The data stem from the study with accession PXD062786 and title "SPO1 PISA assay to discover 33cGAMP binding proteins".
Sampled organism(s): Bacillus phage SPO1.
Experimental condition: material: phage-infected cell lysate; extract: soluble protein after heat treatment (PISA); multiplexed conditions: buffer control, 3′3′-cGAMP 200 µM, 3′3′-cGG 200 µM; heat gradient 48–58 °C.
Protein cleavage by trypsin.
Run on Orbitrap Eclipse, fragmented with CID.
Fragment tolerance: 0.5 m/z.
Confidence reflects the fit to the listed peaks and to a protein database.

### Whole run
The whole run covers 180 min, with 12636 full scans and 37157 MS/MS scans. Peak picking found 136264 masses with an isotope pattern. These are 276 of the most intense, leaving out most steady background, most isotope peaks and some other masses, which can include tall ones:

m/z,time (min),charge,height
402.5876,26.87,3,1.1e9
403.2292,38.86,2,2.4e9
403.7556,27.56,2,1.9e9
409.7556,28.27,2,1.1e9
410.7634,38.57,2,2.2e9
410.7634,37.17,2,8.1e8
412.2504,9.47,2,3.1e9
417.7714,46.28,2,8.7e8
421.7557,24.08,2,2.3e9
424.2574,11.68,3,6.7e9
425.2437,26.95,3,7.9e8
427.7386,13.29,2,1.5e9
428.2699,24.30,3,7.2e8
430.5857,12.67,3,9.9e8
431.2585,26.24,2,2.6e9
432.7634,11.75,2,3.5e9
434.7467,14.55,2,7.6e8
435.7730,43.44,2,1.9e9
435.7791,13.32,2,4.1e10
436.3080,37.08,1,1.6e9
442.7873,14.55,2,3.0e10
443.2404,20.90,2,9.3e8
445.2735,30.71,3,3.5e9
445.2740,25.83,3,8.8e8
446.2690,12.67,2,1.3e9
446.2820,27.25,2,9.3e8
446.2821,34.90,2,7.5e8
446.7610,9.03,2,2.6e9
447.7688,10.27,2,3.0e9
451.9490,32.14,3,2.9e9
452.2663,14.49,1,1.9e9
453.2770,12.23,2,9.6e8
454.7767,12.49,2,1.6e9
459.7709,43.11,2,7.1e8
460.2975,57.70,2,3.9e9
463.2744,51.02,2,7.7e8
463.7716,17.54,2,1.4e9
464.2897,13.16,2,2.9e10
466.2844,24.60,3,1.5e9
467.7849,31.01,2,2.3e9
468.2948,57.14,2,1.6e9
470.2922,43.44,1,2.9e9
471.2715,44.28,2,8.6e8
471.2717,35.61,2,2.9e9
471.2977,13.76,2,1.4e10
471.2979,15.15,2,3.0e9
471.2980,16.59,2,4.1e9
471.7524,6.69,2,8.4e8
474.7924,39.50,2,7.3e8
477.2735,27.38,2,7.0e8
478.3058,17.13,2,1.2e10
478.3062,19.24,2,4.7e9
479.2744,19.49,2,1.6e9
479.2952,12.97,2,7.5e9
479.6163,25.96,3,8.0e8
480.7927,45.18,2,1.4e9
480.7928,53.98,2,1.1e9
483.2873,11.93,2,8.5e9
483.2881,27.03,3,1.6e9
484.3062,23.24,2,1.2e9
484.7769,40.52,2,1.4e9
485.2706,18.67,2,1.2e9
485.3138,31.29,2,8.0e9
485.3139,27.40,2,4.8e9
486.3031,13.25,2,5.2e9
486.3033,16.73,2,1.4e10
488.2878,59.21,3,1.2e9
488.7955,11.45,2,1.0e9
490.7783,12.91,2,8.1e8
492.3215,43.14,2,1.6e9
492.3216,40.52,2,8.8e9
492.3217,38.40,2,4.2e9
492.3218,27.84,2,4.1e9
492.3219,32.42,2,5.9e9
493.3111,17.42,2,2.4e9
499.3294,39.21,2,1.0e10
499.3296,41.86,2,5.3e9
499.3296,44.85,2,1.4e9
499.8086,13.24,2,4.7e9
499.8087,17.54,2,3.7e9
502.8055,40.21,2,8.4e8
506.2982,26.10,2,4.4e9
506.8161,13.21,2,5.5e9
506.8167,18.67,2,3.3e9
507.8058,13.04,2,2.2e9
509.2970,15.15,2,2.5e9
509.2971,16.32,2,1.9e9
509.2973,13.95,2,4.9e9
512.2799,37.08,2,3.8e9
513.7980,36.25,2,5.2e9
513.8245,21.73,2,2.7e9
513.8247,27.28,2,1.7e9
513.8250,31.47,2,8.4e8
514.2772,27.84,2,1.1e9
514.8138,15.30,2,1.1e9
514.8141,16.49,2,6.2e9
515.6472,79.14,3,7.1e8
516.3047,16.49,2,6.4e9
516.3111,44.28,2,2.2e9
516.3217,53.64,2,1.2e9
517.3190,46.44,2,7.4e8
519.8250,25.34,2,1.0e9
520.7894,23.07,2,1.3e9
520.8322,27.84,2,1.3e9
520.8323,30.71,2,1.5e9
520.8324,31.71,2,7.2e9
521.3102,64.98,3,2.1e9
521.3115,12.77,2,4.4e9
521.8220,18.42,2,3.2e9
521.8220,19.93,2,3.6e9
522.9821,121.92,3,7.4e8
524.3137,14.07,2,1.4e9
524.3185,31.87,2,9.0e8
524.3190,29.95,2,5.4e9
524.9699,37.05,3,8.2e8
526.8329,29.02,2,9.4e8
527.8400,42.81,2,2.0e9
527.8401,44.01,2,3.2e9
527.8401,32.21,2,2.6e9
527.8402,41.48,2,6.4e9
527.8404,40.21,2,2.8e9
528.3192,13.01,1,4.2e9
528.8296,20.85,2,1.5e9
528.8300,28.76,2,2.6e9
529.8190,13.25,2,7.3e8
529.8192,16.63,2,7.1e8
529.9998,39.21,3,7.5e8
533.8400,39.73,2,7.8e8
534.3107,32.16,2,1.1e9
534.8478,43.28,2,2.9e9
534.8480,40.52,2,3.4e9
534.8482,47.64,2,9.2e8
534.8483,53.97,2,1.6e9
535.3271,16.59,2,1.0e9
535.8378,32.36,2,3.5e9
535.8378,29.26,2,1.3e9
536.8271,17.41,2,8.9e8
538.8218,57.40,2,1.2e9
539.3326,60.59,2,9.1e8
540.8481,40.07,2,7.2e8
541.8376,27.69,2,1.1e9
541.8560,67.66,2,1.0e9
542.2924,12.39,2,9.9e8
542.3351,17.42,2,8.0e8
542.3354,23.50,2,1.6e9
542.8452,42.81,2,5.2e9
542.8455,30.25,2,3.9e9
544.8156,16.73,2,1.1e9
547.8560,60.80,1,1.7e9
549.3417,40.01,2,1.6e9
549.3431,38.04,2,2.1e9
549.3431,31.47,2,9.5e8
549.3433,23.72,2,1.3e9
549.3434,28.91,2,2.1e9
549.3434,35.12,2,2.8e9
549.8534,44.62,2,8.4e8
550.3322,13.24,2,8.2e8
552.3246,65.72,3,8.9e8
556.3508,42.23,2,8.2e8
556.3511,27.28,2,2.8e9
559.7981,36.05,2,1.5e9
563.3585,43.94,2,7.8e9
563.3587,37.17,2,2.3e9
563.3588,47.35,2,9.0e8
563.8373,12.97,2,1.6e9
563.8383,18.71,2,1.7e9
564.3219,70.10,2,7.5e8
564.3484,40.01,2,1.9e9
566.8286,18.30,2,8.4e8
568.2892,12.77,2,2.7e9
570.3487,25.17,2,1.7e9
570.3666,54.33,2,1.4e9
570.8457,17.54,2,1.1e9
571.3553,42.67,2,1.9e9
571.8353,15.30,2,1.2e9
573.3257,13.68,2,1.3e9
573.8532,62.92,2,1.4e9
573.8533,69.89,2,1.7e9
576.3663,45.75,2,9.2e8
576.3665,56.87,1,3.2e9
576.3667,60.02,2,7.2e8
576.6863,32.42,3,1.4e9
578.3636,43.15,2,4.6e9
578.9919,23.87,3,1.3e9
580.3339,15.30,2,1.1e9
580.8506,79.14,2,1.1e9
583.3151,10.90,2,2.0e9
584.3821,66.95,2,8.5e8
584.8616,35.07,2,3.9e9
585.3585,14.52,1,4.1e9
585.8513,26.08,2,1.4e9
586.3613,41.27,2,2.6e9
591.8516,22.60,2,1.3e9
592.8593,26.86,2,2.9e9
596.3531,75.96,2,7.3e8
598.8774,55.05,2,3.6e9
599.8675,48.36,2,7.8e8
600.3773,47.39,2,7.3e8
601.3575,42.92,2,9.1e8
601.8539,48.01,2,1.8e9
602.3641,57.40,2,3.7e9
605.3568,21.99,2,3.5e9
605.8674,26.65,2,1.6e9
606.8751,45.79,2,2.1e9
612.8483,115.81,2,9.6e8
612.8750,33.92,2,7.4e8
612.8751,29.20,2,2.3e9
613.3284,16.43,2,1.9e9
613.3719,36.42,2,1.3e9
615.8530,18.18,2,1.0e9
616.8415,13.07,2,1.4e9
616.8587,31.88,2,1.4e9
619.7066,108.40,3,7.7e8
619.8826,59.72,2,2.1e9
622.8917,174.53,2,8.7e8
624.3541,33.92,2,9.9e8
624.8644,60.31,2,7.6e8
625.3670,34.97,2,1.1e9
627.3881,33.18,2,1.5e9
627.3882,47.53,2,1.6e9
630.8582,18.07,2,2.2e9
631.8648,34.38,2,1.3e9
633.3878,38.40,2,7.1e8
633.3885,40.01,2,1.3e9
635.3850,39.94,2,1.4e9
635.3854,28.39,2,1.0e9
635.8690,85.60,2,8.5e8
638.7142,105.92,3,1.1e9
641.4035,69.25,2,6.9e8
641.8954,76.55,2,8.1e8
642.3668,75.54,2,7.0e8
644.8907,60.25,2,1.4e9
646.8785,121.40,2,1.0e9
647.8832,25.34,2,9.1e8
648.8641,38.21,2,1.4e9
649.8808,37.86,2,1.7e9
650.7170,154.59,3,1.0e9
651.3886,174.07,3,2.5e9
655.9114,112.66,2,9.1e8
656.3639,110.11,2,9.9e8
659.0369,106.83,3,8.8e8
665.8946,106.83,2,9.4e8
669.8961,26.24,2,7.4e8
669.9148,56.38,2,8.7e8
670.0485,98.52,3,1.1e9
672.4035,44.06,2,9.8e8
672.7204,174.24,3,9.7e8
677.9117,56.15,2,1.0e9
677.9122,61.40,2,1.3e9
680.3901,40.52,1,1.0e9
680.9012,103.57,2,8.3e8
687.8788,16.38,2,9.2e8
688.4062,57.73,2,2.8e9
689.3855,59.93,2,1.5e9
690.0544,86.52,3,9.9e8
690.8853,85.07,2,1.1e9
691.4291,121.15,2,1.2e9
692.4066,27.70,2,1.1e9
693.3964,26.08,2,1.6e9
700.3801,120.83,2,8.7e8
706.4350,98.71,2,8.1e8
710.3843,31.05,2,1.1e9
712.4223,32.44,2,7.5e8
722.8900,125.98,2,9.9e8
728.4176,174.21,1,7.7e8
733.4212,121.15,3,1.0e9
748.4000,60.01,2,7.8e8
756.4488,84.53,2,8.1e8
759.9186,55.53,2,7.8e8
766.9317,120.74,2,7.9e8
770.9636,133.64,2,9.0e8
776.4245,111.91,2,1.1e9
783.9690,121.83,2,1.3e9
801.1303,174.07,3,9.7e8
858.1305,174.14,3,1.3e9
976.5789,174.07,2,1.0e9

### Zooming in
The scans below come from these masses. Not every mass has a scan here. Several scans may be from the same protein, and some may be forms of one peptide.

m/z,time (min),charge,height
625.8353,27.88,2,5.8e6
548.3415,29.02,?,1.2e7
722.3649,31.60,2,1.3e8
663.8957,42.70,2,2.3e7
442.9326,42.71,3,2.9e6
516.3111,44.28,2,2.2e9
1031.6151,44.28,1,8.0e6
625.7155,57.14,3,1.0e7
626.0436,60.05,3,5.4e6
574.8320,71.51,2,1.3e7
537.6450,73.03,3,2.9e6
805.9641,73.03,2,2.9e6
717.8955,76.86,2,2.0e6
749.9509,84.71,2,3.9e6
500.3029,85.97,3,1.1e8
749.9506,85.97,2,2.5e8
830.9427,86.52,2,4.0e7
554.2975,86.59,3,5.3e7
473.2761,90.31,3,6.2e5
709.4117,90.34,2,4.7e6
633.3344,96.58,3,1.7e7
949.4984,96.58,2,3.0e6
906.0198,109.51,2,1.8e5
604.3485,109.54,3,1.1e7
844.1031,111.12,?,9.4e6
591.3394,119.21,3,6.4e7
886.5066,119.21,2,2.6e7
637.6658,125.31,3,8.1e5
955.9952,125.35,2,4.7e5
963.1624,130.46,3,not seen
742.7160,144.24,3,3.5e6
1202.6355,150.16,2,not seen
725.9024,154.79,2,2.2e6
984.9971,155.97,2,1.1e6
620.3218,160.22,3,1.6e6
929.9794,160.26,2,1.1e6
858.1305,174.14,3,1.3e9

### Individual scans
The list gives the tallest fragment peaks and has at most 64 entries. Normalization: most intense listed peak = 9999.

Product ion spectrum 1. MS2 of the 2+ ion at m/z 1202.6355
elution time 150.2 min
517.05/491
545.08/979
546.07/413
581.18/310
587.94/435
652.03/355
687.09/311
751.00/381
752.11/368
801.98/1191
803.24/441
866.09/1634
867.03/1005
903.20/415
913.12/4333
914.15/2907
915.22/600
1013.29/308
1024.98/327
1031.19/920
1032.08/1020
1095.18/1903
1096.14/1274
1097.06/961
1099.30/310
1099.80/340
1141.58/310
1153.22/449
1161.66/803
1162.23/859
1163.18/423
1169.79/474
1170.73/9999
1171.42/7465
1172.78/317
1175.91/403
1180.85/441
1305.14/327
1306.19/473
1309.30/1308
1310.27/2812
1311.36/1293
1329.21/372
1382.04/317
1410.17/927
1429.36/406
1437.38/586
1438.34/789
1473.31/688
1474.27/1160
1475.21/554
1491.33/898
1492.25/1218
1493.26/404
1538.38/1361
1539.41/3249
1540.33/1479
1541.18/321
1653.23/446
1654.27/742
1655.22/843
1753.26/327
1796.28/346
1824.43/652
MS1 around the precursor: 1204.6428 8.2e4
Peptide: (tmtpro)-M(ox)EAVDTGAPISVPVGDVTLGR
Reliability: near certain
Fragment assignments:
y9: 913.12
y9 M+1: 914.15
b8: 1095.18
b5: 866.09
y16: 1538.38
y13: 1309.30
b8 M+1: 1096.14
b5 M+1: 867.03
y5: 545.08
b12: 1491.33
b12-18: 1473.31
y15: 1437.38
y5 M+1: 546.07
b4: 751.00
b3: 652.03
y11: 1099.30
b2: 581.18

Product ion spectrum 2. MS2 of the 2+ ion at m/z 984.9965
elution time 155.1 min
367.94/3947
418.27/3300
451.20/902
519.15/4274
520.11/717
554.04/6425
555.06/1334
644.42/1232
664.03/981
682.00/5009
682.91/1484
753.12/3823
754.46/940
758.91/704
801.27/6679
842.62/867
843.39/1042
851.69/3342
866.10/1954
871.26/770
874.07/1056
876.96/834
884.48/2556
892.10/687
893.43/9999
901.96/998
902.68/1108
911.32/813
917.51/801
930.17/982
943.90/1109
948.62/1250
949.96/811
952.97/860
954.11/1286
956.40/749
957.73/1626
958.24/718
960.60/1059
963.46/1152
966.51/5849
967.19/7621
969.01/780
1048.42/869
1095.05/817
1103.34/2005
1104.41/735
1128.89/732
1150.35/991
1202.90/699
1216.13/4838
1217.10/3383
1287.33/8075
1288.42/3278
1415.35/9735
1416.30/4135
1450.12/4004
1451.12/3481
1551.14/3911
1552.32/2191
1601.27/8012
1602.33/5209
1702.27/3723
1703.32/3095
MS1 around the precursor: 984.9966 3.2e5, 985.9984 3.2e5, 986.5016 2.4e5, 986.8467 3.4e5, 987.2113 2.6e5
Peptide: (tmtpro)-LTPEETQLAQWTTM(ox)
Reliability: near certain
From: Putative gene 38 protein (38, O48394)
Fragment assignments:
b10: 1415.35
b9: 1287.33
y4: 554.04
y5: 682.00
b2: 519.15
b10 M+1: 1416.30
y3: 367.94
y6: 753.12
b1: 418.27
b9 M+1: 1288.42
b7: 1103.34
y7: 866.10
y5 M+1: 682.91
y4 M+1: 555.06
b5: 874.07
y5-18: 664.03
b7 M+1: 1104.41
b6-17: 958.24
b2 M+1: 520.11

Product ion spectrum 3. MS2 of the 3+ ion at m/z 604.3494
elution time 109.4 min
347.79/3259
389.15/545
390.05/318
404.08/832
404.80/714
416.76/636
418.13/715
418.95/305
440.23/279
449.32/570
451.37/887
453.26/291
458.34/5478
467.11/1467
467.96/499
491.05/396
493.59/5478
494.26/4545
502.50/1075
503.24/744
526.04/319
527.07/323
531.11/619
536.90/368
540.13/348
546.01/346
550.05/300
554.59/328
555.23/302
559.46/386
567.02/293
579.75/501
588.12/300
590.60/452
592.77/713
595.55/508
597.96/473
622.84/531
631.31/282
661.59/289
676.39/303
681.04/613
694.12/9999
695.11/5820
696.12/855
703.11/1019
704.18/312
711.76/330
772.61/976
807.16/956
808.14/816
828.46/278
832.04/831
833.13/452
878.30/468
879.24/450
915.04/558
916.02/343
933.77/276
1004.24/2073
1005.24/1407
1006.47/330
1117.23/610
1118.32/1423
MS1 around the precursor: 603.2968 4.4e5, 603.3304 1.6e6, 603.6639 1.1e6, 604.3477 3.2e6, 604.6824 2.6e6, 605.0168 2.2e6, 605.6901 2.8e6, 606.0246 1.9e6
Peptide: (tmtpro)-IIGDETALPAHTLR
Reliability: near certain
Fragment assignments:
y6: 694.12
y6 M+1: 695.11
b7-18^2: 493.59
y6^2: 347.79
b7: 1004.24
b6^2: 467.11
b7 M+1: 1005.24
b7^2: 502.50
b4: 703.11
y7: 807.16
y7^2: 404.08
b1: 418.13
b2: 531.11
y8: 878.30
b11^2: 711.76
y10^2: 554.59
y4: 526.04
b4 M+1: 704.18
b3: 588.12

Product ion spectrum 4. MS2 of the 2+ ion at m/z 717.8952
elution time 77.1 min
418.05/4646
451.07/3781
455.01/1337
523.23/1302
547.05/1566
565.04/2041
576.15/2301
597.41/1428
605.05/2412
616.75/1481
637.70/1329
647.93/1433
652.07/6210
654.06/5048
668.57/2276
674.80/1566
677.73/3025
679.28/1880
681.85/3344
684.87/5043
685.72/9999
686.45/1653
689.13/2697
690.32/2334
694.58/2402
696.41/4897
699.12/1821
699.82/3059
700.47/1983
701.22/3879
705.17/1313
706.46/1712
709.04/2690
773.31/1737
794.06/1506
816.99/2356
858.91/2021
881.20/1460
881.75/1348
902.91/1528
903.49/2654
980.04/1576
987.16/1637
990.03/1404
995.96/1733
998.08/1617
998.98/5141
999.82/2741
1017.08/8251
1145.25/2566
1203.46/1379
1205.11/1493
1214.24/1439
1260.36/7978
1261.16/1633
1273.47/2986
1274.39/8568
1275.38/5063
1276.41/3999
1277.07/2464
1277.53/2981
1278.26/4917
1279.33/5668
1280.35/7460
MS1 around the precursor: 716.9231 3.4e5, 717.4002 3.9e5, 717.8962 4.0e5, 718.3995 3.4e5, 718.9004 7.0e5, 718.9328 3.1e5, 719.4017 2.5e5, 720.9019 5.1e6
Peptide: (tmtpro)-LSAIQQAEDR
Reliability: very likely
Fragment assignments:
y9: 1017.08
b9: 1260.36
b1: 418.05
b4: 689.13
b8: 1145.25
b3: 576.15
b9 M+1: 1261.16

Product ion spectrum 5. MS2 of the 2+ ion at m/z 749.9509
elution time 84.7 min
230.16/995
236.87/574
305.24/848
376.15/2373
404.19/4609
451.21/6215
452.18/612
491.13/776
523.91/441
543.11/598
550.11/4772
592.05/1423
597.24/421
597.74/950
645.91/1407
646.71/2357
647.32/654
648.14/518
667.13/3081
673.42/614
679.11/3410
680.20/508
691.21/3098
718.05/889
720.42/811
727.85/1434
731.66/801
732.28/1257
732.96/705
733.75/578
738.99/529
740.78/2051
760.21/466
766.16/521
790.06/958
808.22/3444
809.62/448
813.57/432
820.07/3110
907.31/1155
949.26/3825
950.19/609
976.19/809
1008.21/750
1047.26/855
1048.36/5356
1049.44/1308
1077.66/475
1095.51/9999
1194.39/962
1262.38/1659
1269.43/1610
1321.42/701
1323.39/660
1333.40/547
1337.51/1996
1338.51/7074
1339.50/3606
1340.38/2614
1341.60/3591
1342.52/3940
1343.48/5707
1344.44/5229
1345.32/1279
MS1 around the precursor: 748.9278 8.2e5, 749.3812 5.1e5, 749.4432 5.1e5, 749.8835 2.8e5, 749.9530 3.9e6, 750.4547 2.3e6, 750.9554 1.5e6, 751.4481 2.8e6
Peptide: (tmtpro)-VSTVEEVK(tmtpro)
Reliability: near certain
Fragment assignments:
y7: 1095.51
y1: 451.21
b7: 1048.36
y2: 550.11
b1: 404.19
b6: 949.26
y4: 808.22
y3: 679.11
b5: 820.07
b4: 691.21
a1: 376.15
prec-18^2: 740.78
b3: 592.05
b7 M+1: 1049.44
y5: 907.31
b2: 491.13
y6: 1008.21
y1 M+1: 452.18
b6 M+1: 950.19
y3 M+1: 680.20

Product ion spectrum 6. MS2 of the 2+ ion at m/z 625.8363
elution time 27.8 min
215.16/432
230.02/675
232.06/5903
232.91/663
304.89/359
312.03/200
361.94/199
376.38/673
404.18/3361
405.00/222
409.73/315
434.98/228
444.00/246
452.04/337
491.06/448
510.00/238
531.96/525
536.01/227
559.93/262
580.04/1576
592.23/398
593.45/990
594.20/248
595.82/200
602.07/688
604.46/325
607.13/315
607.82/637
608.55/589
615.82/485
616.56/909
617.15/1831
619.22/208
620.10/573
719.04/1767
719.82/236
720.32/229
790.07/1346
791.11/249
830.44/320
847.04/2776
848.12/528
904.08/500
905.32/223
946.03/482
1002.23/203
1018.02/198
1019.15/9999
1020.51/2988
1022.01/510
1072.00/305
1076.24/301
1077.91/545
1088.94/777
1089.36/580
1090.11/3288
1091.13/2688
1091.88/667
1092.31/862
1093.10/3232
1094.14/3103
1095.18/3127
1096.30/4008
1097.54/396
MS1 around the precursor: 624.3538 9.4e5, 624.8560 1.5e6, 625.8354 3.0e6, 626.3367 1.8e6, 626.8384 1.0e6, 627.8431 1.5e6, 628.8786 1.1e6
Peptide: (tmtpro)-VSEVANDGR
Reliability: very likely
From: Putative gene 38 protein (38, O48394)
Fragment assignments:
b7: 1019.15
y2: 232.06
b1: 404.18
y8: 847.04
b4: 719.04
b5: 790.07
prec-18^2: 616.56
b3-18: 602.07
b3: 620.10
y8 M+1: 848.12
y5: 531.96
b6: 904.08
b2: 491.06
b8: 1076.24
b5 M+1: 791.11
b1 M+1: 405.00
b7-17: 1002.23

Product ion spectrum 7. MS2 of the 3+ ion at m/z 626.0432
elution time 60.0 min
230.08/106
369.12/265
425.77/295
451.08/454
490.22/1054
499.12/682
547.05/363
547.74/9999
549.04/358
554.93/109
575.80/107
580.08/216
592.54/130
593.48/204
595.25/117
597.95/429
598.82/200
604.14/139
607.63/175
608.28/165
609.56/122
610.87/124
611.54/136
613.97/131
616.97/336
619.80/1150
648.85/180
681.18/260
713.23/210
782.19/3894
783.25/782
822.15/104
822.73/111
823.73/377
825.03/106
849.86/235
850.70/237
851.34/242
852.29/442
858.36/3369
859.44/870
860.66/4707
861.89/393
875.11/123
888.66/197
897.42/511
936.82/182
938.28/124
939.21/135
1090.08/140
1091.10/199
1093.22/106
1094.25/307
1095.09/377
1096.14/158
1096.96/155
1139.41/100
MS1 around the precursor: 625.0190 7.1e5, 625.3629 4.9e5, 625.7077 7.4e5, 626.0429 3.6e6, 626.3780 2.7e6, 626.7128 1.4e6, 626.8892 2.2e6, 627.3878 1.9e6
Peptide: (tmtpro)-K(tmtpro)LEN(deam)TTEK(tmtpro)
Reliability: near certain
From: Putative gene 38 protein (38, O48394)
Fragment assignments:
b4^2: 547.74
y4: 782.19
prec-18^3: 619.80
b3^2: 490.22
y4 M+1: 783.25
y5: 897.42
y1: 451.08
b2^2: 425.77
b1^2: 369.12
y3: 681.18
y2: 580.08
b7^2: 713.23

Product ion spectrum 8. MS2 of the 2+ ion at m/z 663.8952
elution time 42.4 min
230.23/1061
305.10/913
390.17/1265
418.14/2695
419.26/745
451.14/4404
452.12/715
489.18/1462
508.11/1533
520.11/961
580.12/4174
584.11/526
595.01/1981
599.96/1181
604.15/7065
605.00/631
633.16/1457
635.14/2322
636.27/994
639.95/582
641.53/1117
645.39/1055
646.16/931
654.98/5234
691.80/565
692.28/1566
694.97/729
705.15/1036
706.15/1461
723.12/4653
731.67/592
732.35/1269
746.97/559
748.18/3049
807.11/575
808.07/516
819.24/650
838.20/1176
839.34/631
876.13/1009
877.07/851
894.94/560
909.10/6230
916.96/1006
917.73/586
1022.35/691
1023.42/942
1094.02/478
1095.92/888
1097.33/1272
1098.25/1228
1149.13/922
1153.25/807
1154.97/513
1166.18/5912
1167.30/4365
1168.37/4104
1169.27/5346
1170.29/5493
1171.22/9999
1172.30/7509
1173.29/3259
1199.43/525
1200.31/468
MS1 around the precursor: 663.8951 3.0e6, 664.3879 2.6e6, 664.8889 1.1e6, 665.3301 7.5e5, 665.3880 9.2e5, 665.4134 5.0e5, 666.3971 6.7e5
Peptide: (tmtpro)-LADQSGK(tmtpro)
Reliability: near certain
Fragment assignments:
b3: 604.15
prec-18^2: 654.98
y4: 723.12
y1: 451.14
b1: 418.14
y2: 508.11
b2: 489.18
y4-17: 706.15
b4: 732.35
a1: 390.17
y5: 838.20
y4-18: 705.15
b1 M+1: 419.26
y1 M+1: 452.12
b5: 819.24
b3 M+1: 605.00
y5 M+1: 839.34

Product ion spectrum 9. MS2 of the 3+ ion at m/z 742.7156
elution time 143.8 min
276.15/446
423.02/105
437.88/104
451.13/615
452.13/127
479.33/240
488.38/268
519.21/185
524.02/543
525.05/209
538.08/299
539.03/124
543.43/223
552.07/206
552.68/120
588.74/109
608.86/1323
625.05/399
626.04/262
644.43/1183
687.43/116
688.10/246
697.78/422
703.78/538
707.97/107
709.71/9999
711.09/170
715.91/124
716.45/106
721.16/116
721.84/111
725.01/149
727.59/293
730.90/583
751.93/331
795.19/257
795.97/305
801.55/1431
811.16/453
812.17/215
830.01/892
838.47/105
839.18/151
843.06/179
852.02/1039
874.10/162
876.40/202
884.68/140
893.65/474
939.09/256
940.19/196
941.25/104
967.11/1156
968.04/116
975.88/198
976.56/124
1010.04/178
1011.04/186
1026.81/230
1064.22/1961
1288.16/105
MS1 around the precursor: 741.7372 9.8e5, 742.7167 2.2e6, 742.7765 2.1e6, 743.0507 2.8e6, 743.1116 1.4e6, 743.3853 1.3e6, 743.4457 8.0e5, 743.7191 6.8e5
Against scan 2, the neutral mass is about 257.15 Da heavier. Moved by the same mass: scan 2's y3 to 625.05 (y5 here), y4 to 811.16 (y6 here), y5 to 939.09 (y7 here).
Peptide: (tmtpro)-LTPEETQLAQWTTM(ox)TR
Reliability: very likely
From: Putative gene 38 protein (38, O48394)
Fragment assignments:
b11^2: 801.55
b8^2: 608.86
b9^2: 644.43
b14-18^2: 967.11
b12^2: 852.02
y4: 524.02
y6: 811.16
y2: 276.15
y5: 625.05
y7: 939.09
y6 M+1: 812.17
y4 M+1: 525.05
y7 M+1: 940.19

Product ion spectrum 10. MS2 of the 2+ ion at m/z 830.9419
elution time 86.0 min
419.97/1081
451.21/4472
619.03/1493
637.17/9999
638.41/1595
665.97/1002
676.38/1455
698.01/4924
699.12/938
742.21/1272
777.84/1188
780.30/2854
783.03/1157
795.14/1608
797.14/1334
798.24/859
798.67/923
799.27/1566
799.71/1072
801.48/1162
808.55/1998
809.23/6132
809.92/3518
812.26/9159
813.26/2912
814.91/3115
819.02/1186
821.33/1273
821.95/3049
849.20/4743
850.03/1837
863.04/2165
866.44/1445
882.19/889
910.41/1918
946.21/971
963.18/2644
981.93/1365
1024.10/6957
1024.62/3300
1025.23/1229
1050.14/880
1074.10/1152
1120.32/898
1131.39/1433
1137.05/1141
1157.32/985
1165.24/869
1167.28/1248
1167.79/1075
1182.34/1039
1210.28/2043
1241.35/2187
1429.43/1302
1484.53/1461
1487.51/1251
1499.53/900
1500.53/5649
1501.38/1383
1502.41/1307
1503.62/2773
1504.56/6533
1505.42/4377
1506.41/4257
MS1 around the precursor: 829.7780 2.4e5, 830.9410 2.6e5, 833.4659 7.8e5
Peptide: (tmtpro)-TYENPDWK(tmtpro)
Reliability: very likely
Fragment assignments:
y2: 637.17
b4: 812.26
b6: 1024.10
b3: 698.01
y4: 849.20
y1: 451.21
prec-18^2: 821.95
b4 M+1: 813.26
y5: 963.18
b7: 1210.28
y4 M+1: 850.03
b4-17: 795.14
y2-18 or y7-18^2: 619.03
y5-17: 946.21
b3 M+1: 699.12

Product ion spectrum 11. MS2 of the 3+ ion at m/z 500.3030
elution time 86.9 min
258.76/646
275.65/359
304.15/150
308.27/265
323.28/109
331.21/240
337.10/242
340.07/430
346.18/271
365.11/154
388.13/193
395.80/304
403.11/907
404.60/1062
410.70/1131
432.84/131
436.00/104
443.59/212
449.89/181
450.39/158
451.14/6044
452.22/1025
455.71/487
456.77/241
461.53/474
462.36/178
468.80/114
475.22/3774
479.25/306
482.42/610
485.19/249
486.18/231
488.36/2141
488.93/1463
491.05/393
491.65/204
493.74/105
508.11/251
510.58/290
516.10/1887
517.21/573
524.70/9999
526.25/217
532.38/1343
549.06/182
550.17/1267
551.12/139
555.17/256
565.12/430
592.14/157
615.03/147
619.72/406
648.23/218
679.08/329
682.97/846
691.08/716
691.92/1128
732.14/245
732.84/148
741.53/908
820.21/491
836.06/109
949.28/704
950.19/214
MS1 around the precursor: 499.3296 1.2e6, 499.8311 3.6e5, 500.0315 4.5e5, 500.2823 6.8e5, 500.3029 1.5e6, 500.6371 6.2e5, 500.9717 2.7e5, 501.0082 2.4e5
Same neutral mass as scan 5, at another charge, but 2 min later. The peaks in common include scan 5's b2, b5, b6, y1 and y2.
Peptide: (tmtpro)-VSTVEEVK(tmtpro)
Reliability: near certain
Fragment assignments:
b7^2: 524.70
y1: 451.14
b6^2: 475.22
b7-18^2 or b7-17^2: 516.10
y2: 550.17
b5^2: 410.70
y4^2: 404.60
y1 M+1: 452.22
b6: 949.28
b5: 820.21
b2: 491.05
b4^2: 346.18
b6 M+1: 950.19
y2 M+1: 551.12

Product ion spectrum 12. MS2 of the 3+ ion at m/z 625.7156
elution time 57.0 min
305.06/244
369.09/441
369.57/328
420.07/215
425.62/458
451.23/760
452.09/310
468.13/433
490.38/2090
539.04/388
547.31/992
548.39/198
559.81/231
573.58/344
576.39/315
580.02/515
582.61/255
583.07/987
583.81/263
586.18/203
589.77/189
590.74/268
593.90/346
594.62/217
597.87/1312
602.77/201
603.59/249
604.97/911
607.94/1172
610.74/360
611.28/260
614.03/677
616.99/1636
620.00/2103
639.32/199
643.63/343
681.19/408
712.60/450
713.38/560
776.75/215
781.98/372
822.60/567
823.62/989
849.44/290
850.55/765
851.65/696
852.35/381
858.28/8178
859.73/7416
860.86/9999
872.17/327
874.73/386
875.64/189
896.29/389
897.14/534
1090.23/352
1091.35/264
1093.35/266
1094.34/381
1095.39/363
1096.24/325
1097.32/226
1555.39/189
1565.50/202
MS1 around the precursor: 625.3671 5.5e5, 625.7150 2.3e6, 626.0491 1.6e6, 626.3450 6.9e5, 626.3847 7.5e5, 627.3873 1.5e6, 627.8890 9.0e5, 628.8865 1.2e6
Relative to scan 7, the neutral mass is about 0.98 Da lighter. The peaks in common include that scan's b1^2, b3^2, b4^2, y1 and y3.
Peptide: (tmtpro)-K(tmtpro)LENTTEK(tmtpro)
Reliability: near certain
From: Putative gene 38 protein (38, O48394)
Fragment assignments:
prec-18^3: 620.00
b3^2: 490.38
b5^2: 597.87
b4^2: 547.31
b2: 850.55
y1: 451.23
a2: 822.60
b1^2: 369.09
y3: 681.19
y5: 896.29
y1 M+1: 452.09

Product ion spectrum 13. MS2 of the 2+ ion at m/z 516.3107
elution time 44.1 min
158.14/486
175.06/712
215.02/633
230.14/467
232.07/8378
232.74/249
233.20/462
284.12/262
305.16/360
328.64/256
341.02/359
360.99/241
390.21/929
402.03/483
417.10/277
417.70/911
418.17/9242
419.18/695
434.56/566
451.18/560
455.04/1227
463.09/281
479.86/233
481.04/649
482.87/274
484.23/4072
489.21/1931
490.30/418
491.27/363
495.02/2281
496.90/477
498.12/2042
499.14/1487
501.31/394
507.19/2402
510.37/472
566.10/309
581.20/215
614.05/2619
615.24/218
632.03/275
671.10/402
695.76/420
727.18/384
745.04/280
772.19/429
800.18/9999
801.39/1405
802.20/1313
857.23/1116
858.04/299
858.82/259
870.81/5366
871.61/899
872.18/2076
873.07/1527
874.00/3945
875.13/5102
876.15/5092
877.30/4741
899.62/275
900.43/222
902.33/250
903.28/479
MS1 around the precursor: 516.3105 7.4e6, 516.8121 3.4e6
Peptide: (tmtpro)-LVPGEGR
Reliability: very likely
Fragment assignments:
b5: 800.18
b1 or y4: 418.17
y2: 232.07
y6: 614.05
prec-18^2: 507.19
y5-17: 498.12
a2: 489.21
b6: 857.23
a1: 390.21
y1: 175.06
y2-17: 215.02
b6 M+1: 858.04
y3: 360.99
y6 M+1: 615.24

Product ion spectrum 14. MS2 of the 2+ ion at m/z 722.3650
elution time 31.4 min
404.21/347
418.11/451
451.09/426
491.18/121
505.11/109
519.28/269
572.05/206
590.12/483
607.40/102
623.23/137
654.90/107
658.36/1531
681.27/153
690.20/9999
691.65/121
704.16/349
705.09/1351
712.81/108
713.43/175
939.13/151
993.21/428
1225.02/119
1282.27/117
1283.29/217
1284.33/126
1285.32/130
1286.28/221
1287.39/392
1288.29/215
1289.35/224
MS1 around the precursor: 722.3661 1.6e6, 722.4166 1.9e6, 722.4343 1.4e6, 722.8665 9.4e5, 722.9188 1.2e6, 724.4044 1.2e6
Peptide: (tmtpro)-LM(ox)ESGM(ox)NVAR
Reliability: toss-up
Fragment assignments:
b1: 418.11

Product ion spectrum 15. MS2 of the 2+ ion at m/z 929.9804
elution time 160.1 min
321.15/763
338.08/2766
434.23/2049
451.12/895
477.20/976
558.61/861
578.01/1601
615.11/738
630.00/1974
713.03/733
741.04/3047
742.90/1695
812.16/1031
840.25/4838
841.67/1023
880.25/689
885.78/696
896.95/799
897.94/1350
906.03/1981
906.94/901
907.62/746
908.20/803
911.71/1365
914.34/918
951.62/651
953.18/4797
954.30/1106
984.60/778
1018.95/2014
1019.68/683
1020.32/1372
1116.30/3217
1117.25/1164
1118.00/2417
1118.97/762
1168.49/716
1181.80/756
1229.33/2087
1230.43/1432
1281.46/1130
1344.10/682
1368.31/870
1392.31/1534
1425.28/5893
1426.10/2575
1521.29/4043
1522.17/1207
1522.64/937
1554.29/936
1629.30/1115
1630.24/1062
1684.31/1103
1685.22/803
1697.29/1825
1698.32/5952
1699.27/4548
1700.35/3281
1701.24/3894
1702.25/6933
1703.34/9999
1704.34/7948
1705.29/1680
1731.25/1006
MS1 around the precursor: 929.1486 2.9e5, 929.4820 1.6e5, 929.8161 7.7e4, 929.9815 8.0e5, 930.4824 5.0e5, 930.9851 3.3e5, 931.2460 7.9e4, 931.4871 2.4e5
Peptide: (tmtpro)-EGSYVLYLYEYR
Reliability: near certain
From: Putative gene 38 protein (38, O48394)
Fragment assignments:
y11: 1425.28
b5: 840.25
b6: 953.18
b10: 1521.29
b7: 1116.30
b4: 741.04
y2: 338.08
y11 M+1: 1426.10
b8: 1229.33
y6: 906.03
y4: 630.00
y5: 742.90
b3: 578.01
b9: 1392.31
b8 M+1: 1230.43
b10 M+1: 1522.17
b7 M+1: 1117.25
y9: 1281.46
b6 M+1: 954.30
a5: 812.16
y6 M+1: 906.94
y10: 1368.31

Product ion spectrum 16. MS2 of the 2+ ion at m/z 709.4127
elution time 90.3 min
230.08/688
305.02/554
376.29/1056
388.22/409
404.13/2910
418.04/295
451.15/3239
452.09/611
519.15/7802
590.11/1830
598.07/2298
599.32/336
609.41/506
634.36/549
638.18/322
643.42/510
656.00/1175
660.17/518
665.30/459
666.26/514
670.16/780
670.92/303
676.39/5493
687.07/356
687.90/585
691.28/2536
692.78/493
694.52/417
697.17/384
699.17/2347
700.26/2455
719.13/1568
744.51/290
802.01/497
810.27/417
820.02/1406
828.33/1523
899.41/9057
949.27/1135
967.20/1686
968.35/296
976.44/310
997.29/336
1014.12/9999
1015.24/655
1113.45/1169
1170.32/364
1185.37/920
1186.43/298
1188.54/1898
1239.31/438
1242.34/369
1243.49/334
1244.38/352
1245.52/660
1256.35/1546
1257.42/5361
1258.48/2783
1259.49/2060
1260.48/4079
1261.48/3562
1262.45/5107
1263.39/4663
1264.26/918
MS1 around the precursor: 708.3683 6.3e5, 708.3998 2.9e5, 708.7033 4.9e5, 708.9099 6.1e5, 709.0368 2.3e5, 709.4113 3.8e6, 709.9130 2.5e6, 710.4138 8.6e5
Peptide: (tmtpro)-VDAETFK(tmtpro)
Reliability: near certain
Fragment assignments:
y6: 1014.12
y5: 899.41
b2: 519.15
y1: 451.15
b1: 404.13
prec-18^2: 700.26
y3: 699.17
y2: 598.07
b3: 590.11
b6: 967.20
b4: 719.13
y4: 828.33
b5: 820.02
b6-18: 949.27
a1: 376.29
y6 M+1: 1015.24
y1 M+1: 452.09
y4-18: 810.27
y6-17: 997.29
b6 M+1: 968.35

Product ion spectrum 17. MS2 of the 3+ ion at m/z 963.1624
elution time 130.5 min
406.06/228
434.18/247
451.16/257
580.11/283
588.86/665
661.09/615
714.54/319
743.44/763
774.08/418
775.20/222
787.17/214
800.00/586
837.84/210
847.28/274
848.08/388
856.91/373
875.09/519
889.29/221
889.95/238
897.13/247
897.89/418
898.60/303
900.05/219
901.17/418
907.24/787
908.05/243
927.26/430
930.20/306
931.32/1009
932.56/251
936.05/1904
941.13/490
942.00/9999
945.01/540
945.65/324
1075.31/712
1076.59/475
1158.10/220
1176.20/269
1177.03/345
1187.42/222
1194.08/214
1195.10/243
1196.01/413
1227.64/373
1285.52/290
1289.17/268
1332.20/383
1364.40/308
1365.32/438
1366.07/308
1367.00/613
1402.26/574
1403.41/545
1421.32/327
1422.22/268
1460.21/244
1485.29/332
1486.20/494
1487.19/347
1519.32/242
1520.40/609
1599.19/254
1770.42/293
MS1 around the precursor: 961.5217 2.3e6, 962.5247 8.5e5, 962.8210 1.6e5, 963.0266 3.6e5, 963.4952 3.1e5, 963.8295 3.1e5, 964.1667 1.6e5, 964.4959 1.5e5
Peptide: (tmtpro)-EVQIGEDTIIGPHTEIM(ox)NSAIGSR
Reliability: very likely
Fragment assignments:
b3: 661.09
y23^2: 1227.64
y13^2: 714.54
b1: 434.18
a1: 406.06

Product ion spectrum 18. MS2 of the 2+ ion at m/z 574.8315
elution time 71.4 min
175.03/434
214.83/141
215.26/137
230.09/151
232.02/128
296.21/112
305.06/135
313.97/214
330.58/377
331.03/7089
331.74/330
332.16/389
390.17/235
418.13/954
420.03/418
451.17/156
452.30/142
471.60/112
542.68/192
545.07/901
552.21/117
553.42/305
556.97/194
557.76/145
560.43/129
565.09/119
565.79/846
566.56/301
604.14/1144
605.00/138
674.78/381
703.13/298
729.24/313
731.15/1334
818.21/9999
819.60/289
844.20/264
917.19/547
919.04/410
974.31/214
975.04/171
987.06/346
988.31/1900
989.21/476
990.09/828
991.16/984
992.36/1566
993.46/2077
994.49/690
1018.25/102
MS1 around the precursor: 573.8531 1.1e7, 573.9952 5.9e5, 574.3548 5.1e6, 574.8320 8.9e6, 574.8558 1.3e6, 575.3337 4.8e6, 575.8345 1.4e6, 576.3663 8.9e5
Peptide: (tmtpro)-LGEVDVGR
Reliability: near certain
From: Putative gene 38 protein (38, O48394)
Fragment assignments:
b5: 818.21
y3: 331.03
y7: 731.15
b3: 604.14
b1: 418.13
y5: 545.07
prec-18^2: 565.79
b6: 917.19
y1: 175.03
b4: 703.13
a1: 390.17
y3-17: 313.97
b7: 974.31
b3 M+1: 605.00

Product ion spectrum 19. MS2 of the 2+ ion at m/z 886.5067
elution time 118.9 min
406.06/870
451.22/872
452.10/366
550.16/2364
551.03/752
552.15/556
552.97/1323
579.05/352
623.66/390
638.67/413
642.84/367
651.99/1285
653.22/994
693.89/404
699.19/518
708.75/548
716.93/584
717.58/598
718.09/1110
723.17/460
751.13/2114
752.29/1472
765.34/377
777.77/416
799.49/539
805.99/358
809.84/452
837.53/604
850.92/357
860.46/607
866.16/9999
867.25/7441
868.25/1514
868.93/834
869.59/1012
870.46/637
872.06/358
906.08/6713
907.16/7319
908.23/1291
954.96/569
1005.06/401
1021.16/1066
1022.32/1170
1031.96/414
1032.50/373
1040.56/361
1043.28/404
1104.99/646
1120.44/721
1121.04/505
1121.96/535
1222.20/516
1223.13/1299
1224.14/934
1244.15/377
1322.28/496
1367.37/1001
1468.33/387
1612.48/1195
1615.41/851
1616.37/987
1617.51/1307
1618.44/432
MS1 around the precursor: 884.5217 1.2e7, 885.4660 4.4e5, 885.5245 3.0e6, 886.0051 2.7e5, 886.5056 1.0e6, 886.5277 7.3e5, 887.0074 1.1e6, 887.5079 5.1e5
Peptide: (tmtpro)-TFVVDPSGDVK(tmtpro)
Reliability: very likely
From: Putative gene 38 protein (38, O48394)
Fragment assignments:
b5: 866.16
y6: 906.08
y2: 550.16
b4: 751.13
b2: 552.97
b3: 651.99
a7: 1022.32
y7: 1021.16
y1: 451.22
b1: 406.06
y2 M+1: 551.03
y8: 1120.44
b9: 1222.20
a4: 723.17
y1 M+1: 452.10

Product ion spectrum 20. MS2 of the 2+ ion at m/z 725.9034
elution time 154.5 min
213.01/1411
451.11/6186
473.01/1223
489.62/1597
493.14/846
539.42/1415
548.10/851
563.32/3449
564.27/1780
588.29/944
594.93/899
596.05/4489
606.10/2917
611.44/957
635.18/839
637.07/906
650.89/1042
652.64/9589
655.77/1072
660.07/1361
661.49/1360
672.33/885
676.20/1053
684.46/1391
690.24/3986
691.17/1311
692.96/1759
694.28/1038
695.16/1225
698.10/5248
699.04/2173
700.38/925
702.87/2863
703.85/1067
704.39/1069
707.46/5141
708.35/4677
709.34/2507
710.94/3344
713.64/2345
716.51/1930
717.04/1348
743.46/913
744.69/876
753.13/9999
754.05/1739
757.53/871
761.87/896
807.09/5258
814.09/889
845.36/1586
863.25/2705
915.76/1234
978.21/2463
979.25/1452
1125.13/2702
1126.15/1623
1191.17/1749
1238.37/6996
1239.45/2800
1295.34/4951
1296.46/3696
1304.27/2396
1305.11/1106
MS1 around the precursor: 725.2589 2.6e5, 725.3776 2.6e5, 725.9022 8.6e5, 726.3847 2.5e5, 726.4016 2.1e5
Peptide: (tmtpro)-STIFPQFIGH
Reliability: near certain
Fragment assignments:
b4: 753.13
b8: 1238.37
y6: 698.10
b9: 1295.34
b9 M+1: 1296.46
b3: 606.10
b8 M+1: 1239.45
b6: 978.21
y6 M+1: 699.04
prec-18^2: 716.51
b4 M+1: 754.05
b6 M+1: 979.25
y4: 473.01
b2: 493.14

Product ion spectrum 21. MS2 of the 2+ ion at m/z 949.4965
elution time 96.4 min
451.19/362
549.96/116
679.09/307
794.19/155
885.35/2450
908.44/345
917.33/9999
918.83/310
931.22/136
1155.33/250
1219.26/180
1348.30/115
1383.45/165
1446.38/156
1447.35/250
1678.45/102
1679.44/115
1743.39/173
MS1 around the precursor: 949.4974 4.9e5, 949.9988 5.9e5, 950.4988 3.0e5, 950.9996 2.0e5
Peptide: (tmtpro)-M(ox)TFM(ox)GTVDEVK(tmtpro)
Reliability: very likely
From: Putative gene 47 protein (47, O48401)
Fragment assignments:
y1: 451.19
y3: 679.09
b10: 1447.35
b8: 1219.26
y4: 794.19
b9: 1348.30

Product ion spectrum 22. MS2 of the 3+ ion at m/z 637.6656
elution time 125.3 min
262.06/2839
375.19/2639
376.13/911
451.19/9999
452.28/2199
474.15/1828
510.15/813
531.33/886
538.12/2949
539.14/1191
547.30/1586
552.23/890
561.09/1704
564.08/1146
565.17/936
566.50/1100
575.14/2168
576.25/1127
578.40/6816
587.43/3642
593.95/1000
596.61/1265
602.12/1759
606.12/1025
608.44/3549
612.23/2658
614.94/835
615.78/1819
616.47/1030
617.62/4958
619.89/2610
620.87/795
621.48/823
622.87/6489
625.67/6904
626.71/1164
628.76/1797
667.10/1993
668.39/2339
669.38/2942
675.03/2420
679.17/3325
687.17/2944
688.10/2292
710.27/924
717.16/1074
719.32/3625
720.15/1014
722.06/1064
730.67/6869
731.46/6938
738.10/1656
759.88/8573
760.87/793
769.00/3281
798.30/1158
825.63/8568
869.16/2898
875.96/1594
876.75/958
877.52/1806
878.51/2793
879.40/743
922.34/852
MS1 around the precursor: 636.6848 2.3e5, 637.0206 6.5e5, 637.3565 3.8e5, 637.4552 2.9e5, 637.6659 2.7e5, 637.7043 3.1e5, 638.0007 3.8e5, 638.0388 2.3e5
Peptide: (tmtpro)-DSLTEDEELTVLSR
Reliability: very likely
Fragment assignments:
b11-18^2: 759.88
b12^2: 825.63
b10^2: 719.32
b11^2: 769.00
b13^2: 869.16
y2: 262.06
b8^2: 612.23
y3: 375.19
y5: 575.14
y4: 474.15
y3 M+1: 376.13
y9^2: 531.33

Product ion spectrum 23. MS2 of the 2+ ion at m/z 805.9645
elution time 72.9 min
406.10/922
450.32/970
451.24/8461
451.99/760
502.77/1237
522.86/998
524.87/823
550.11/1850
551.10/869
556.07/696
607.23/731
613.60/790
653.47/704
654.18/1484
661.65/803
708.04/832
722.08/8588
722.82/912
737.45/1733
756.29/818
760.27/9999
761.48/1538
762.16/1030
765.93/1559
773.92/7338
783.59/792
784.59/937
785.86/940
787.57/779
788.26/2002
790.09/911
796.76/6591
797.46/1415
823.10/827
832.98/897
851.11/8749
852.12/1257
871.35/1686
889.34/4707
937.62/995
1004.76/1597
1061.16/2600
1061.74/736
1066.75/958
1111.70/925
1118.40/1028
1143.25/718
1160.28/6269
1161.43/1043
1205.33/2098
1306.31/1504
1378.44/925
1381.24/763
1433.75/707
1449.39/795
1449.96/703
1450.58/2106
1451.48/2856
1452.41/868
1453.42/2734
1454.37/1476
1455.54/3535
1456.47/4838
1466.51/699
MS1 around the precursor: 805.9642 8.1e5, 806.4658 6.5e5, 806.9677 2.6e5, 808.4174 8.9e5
Peptide: (tmtpro)-TSNDEPLVK(tmtpro)
Reliability: near certain
Fragment assignments:
y4: 760.27
b5: 851.11
b4: 722.08
y1: 451.24
prec-18^2: 796.76
b8: 1160.28
y5: 889.34
b7: 1061.16
y8: 1205.33
y2: 550.11
y5-18: 871.35
b5 M+1: 852.12
y6^2: 502.77
b8 M+1: 1161.43
y7: 1118.40
b1: 406.10
y2 M+1: 551.10
b3: 607.23
b8-17: 1143.25

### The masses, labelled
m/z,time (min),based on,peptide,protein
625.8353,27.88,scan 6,(tmtpro)-VSEVANDGR,Putative gene 38 protein (O48394)
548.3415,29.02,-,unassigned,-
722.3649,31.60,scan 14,(tmtpro)-LM(ox)ESGM(ox)NVAR (uncertain),-
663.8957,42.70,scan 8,(tmtpro)-LADQSGK(tmtpro),-
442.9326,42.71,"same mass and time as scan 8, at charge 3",(tmtpro)-LADQSGK(tmtpro),-
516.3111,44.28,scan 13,(tmtpro)-LVPGEGR,-
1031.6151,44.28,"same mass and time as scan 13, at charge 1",(tmtpro)-LVPGEGR,-
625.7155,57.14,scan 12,(tmtpro)-K(tmtpro)LENTTEK(tmtpro),Putative gene 38 protein (O48394)
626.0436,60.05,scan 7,(tmtpro)-K(tmtpro)LEN(deam)TTEK(tmtpro),Putative gene 38 protein (O48394)
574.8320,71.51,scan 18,(tmtpro)-LGEVDVGR,Putative gene 38 protein (O48394)
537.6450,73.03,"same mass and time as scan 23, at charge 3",(tmtpro)-TSNDEPLVK(tmtpro),-
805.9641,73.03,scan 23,(tmtpro)-TSNDEPLVK(tmtpro),-
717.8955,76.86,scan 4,(tmtpro)-LSAIQQAEDR,-
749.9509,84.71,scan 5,(tmtpro)-VSTVEEVK(tmtpro),-
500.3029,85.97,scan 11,(tmtpro)-VSTVEEVK(tmtpro),-
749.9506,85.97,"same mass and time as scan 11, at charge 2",(tmtpro)-VSTVEEVK(tmtpro),-
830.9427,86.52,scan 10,(tmtpro)-TYENPDWK(tmtpro),-
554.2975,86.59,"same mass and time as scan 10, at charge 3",(tmtpro)-TYENPDWK(tmtpro),-
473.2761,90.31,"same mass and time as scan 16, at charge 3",(tmtpro)-VDAETFK(tmtpro),-
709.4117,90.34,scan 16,(tmtpro)-VDAETFK(tmtpro),-
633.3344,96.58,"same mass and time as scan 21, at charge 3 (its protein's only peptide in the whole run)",(tmtpro)-M(ox)TFM(ox)GTVDEVK(tmtpro),Putative gene 47 protein (O48401) (rests on one peptide)
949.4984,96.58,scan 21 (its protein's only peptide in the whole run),(tmtpro)-M(ox)TFM(ox)GTVDEVK(tmtpro),Putative gene 47 protein (O48401) (rests on one peptide)
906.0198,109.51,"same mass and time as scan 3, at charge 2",(tmtpro)-IIGDETALPAHTLR,-
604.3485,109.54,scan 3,(tmtpro)-IIGDETALPAHTLR,-
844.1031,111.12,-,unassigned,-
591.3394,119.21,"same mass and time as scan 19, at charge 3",(tmtpro)-TFVVDPSGDVK(tmtpro),Putative gene 38 protein (O48394)
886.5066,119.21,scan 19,(tmtpro)-TFVVDPSGDVK(tmtpro),Putative gene 38 protein (O48394)
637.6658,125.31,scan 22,(tmtpro)-DSLTEDEELTVLSR,-
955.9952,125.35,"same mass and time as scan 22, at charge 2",(tmtpro)-DSLTEDEELTVLSR,-
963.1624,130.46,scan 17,(tmtpro)-EVQIGEDTIIGPHTEIM(ox)NSAIGSR,-
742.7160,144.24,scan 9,(tmtpro)-LTPEETQLAQWTTM(ox)TR,Putative gene 38 protein (O48394)
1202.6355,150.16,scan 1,(tmtpro)-M(ox)EAVDTGAPISVPVGDVTLGR,-
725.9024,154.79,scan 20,(tmtpro)-STIFPQFIGH,-
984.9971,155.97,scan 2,(tmtpro)-LTPEETQLAQWTTM(ox),Putative gene 38 protein (O48394)
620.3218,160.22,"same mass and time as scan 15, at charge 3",(tmtpro)-EGSYVLYLYEYR,Putative gene 38 protein (O48394)
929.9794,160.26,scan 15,(tmtpro)-EGSYVLYLYEYR,Putative gene 38 protein (O48394)
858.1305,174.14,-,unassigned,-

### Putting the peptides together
- Scans 2, 6, 7, 9, 12, 15, 18 and 19: 7 peptides of Putative gene 38 protein (38, O48394). These scans cover residues 11-50 and 95-118 of its 190 residues.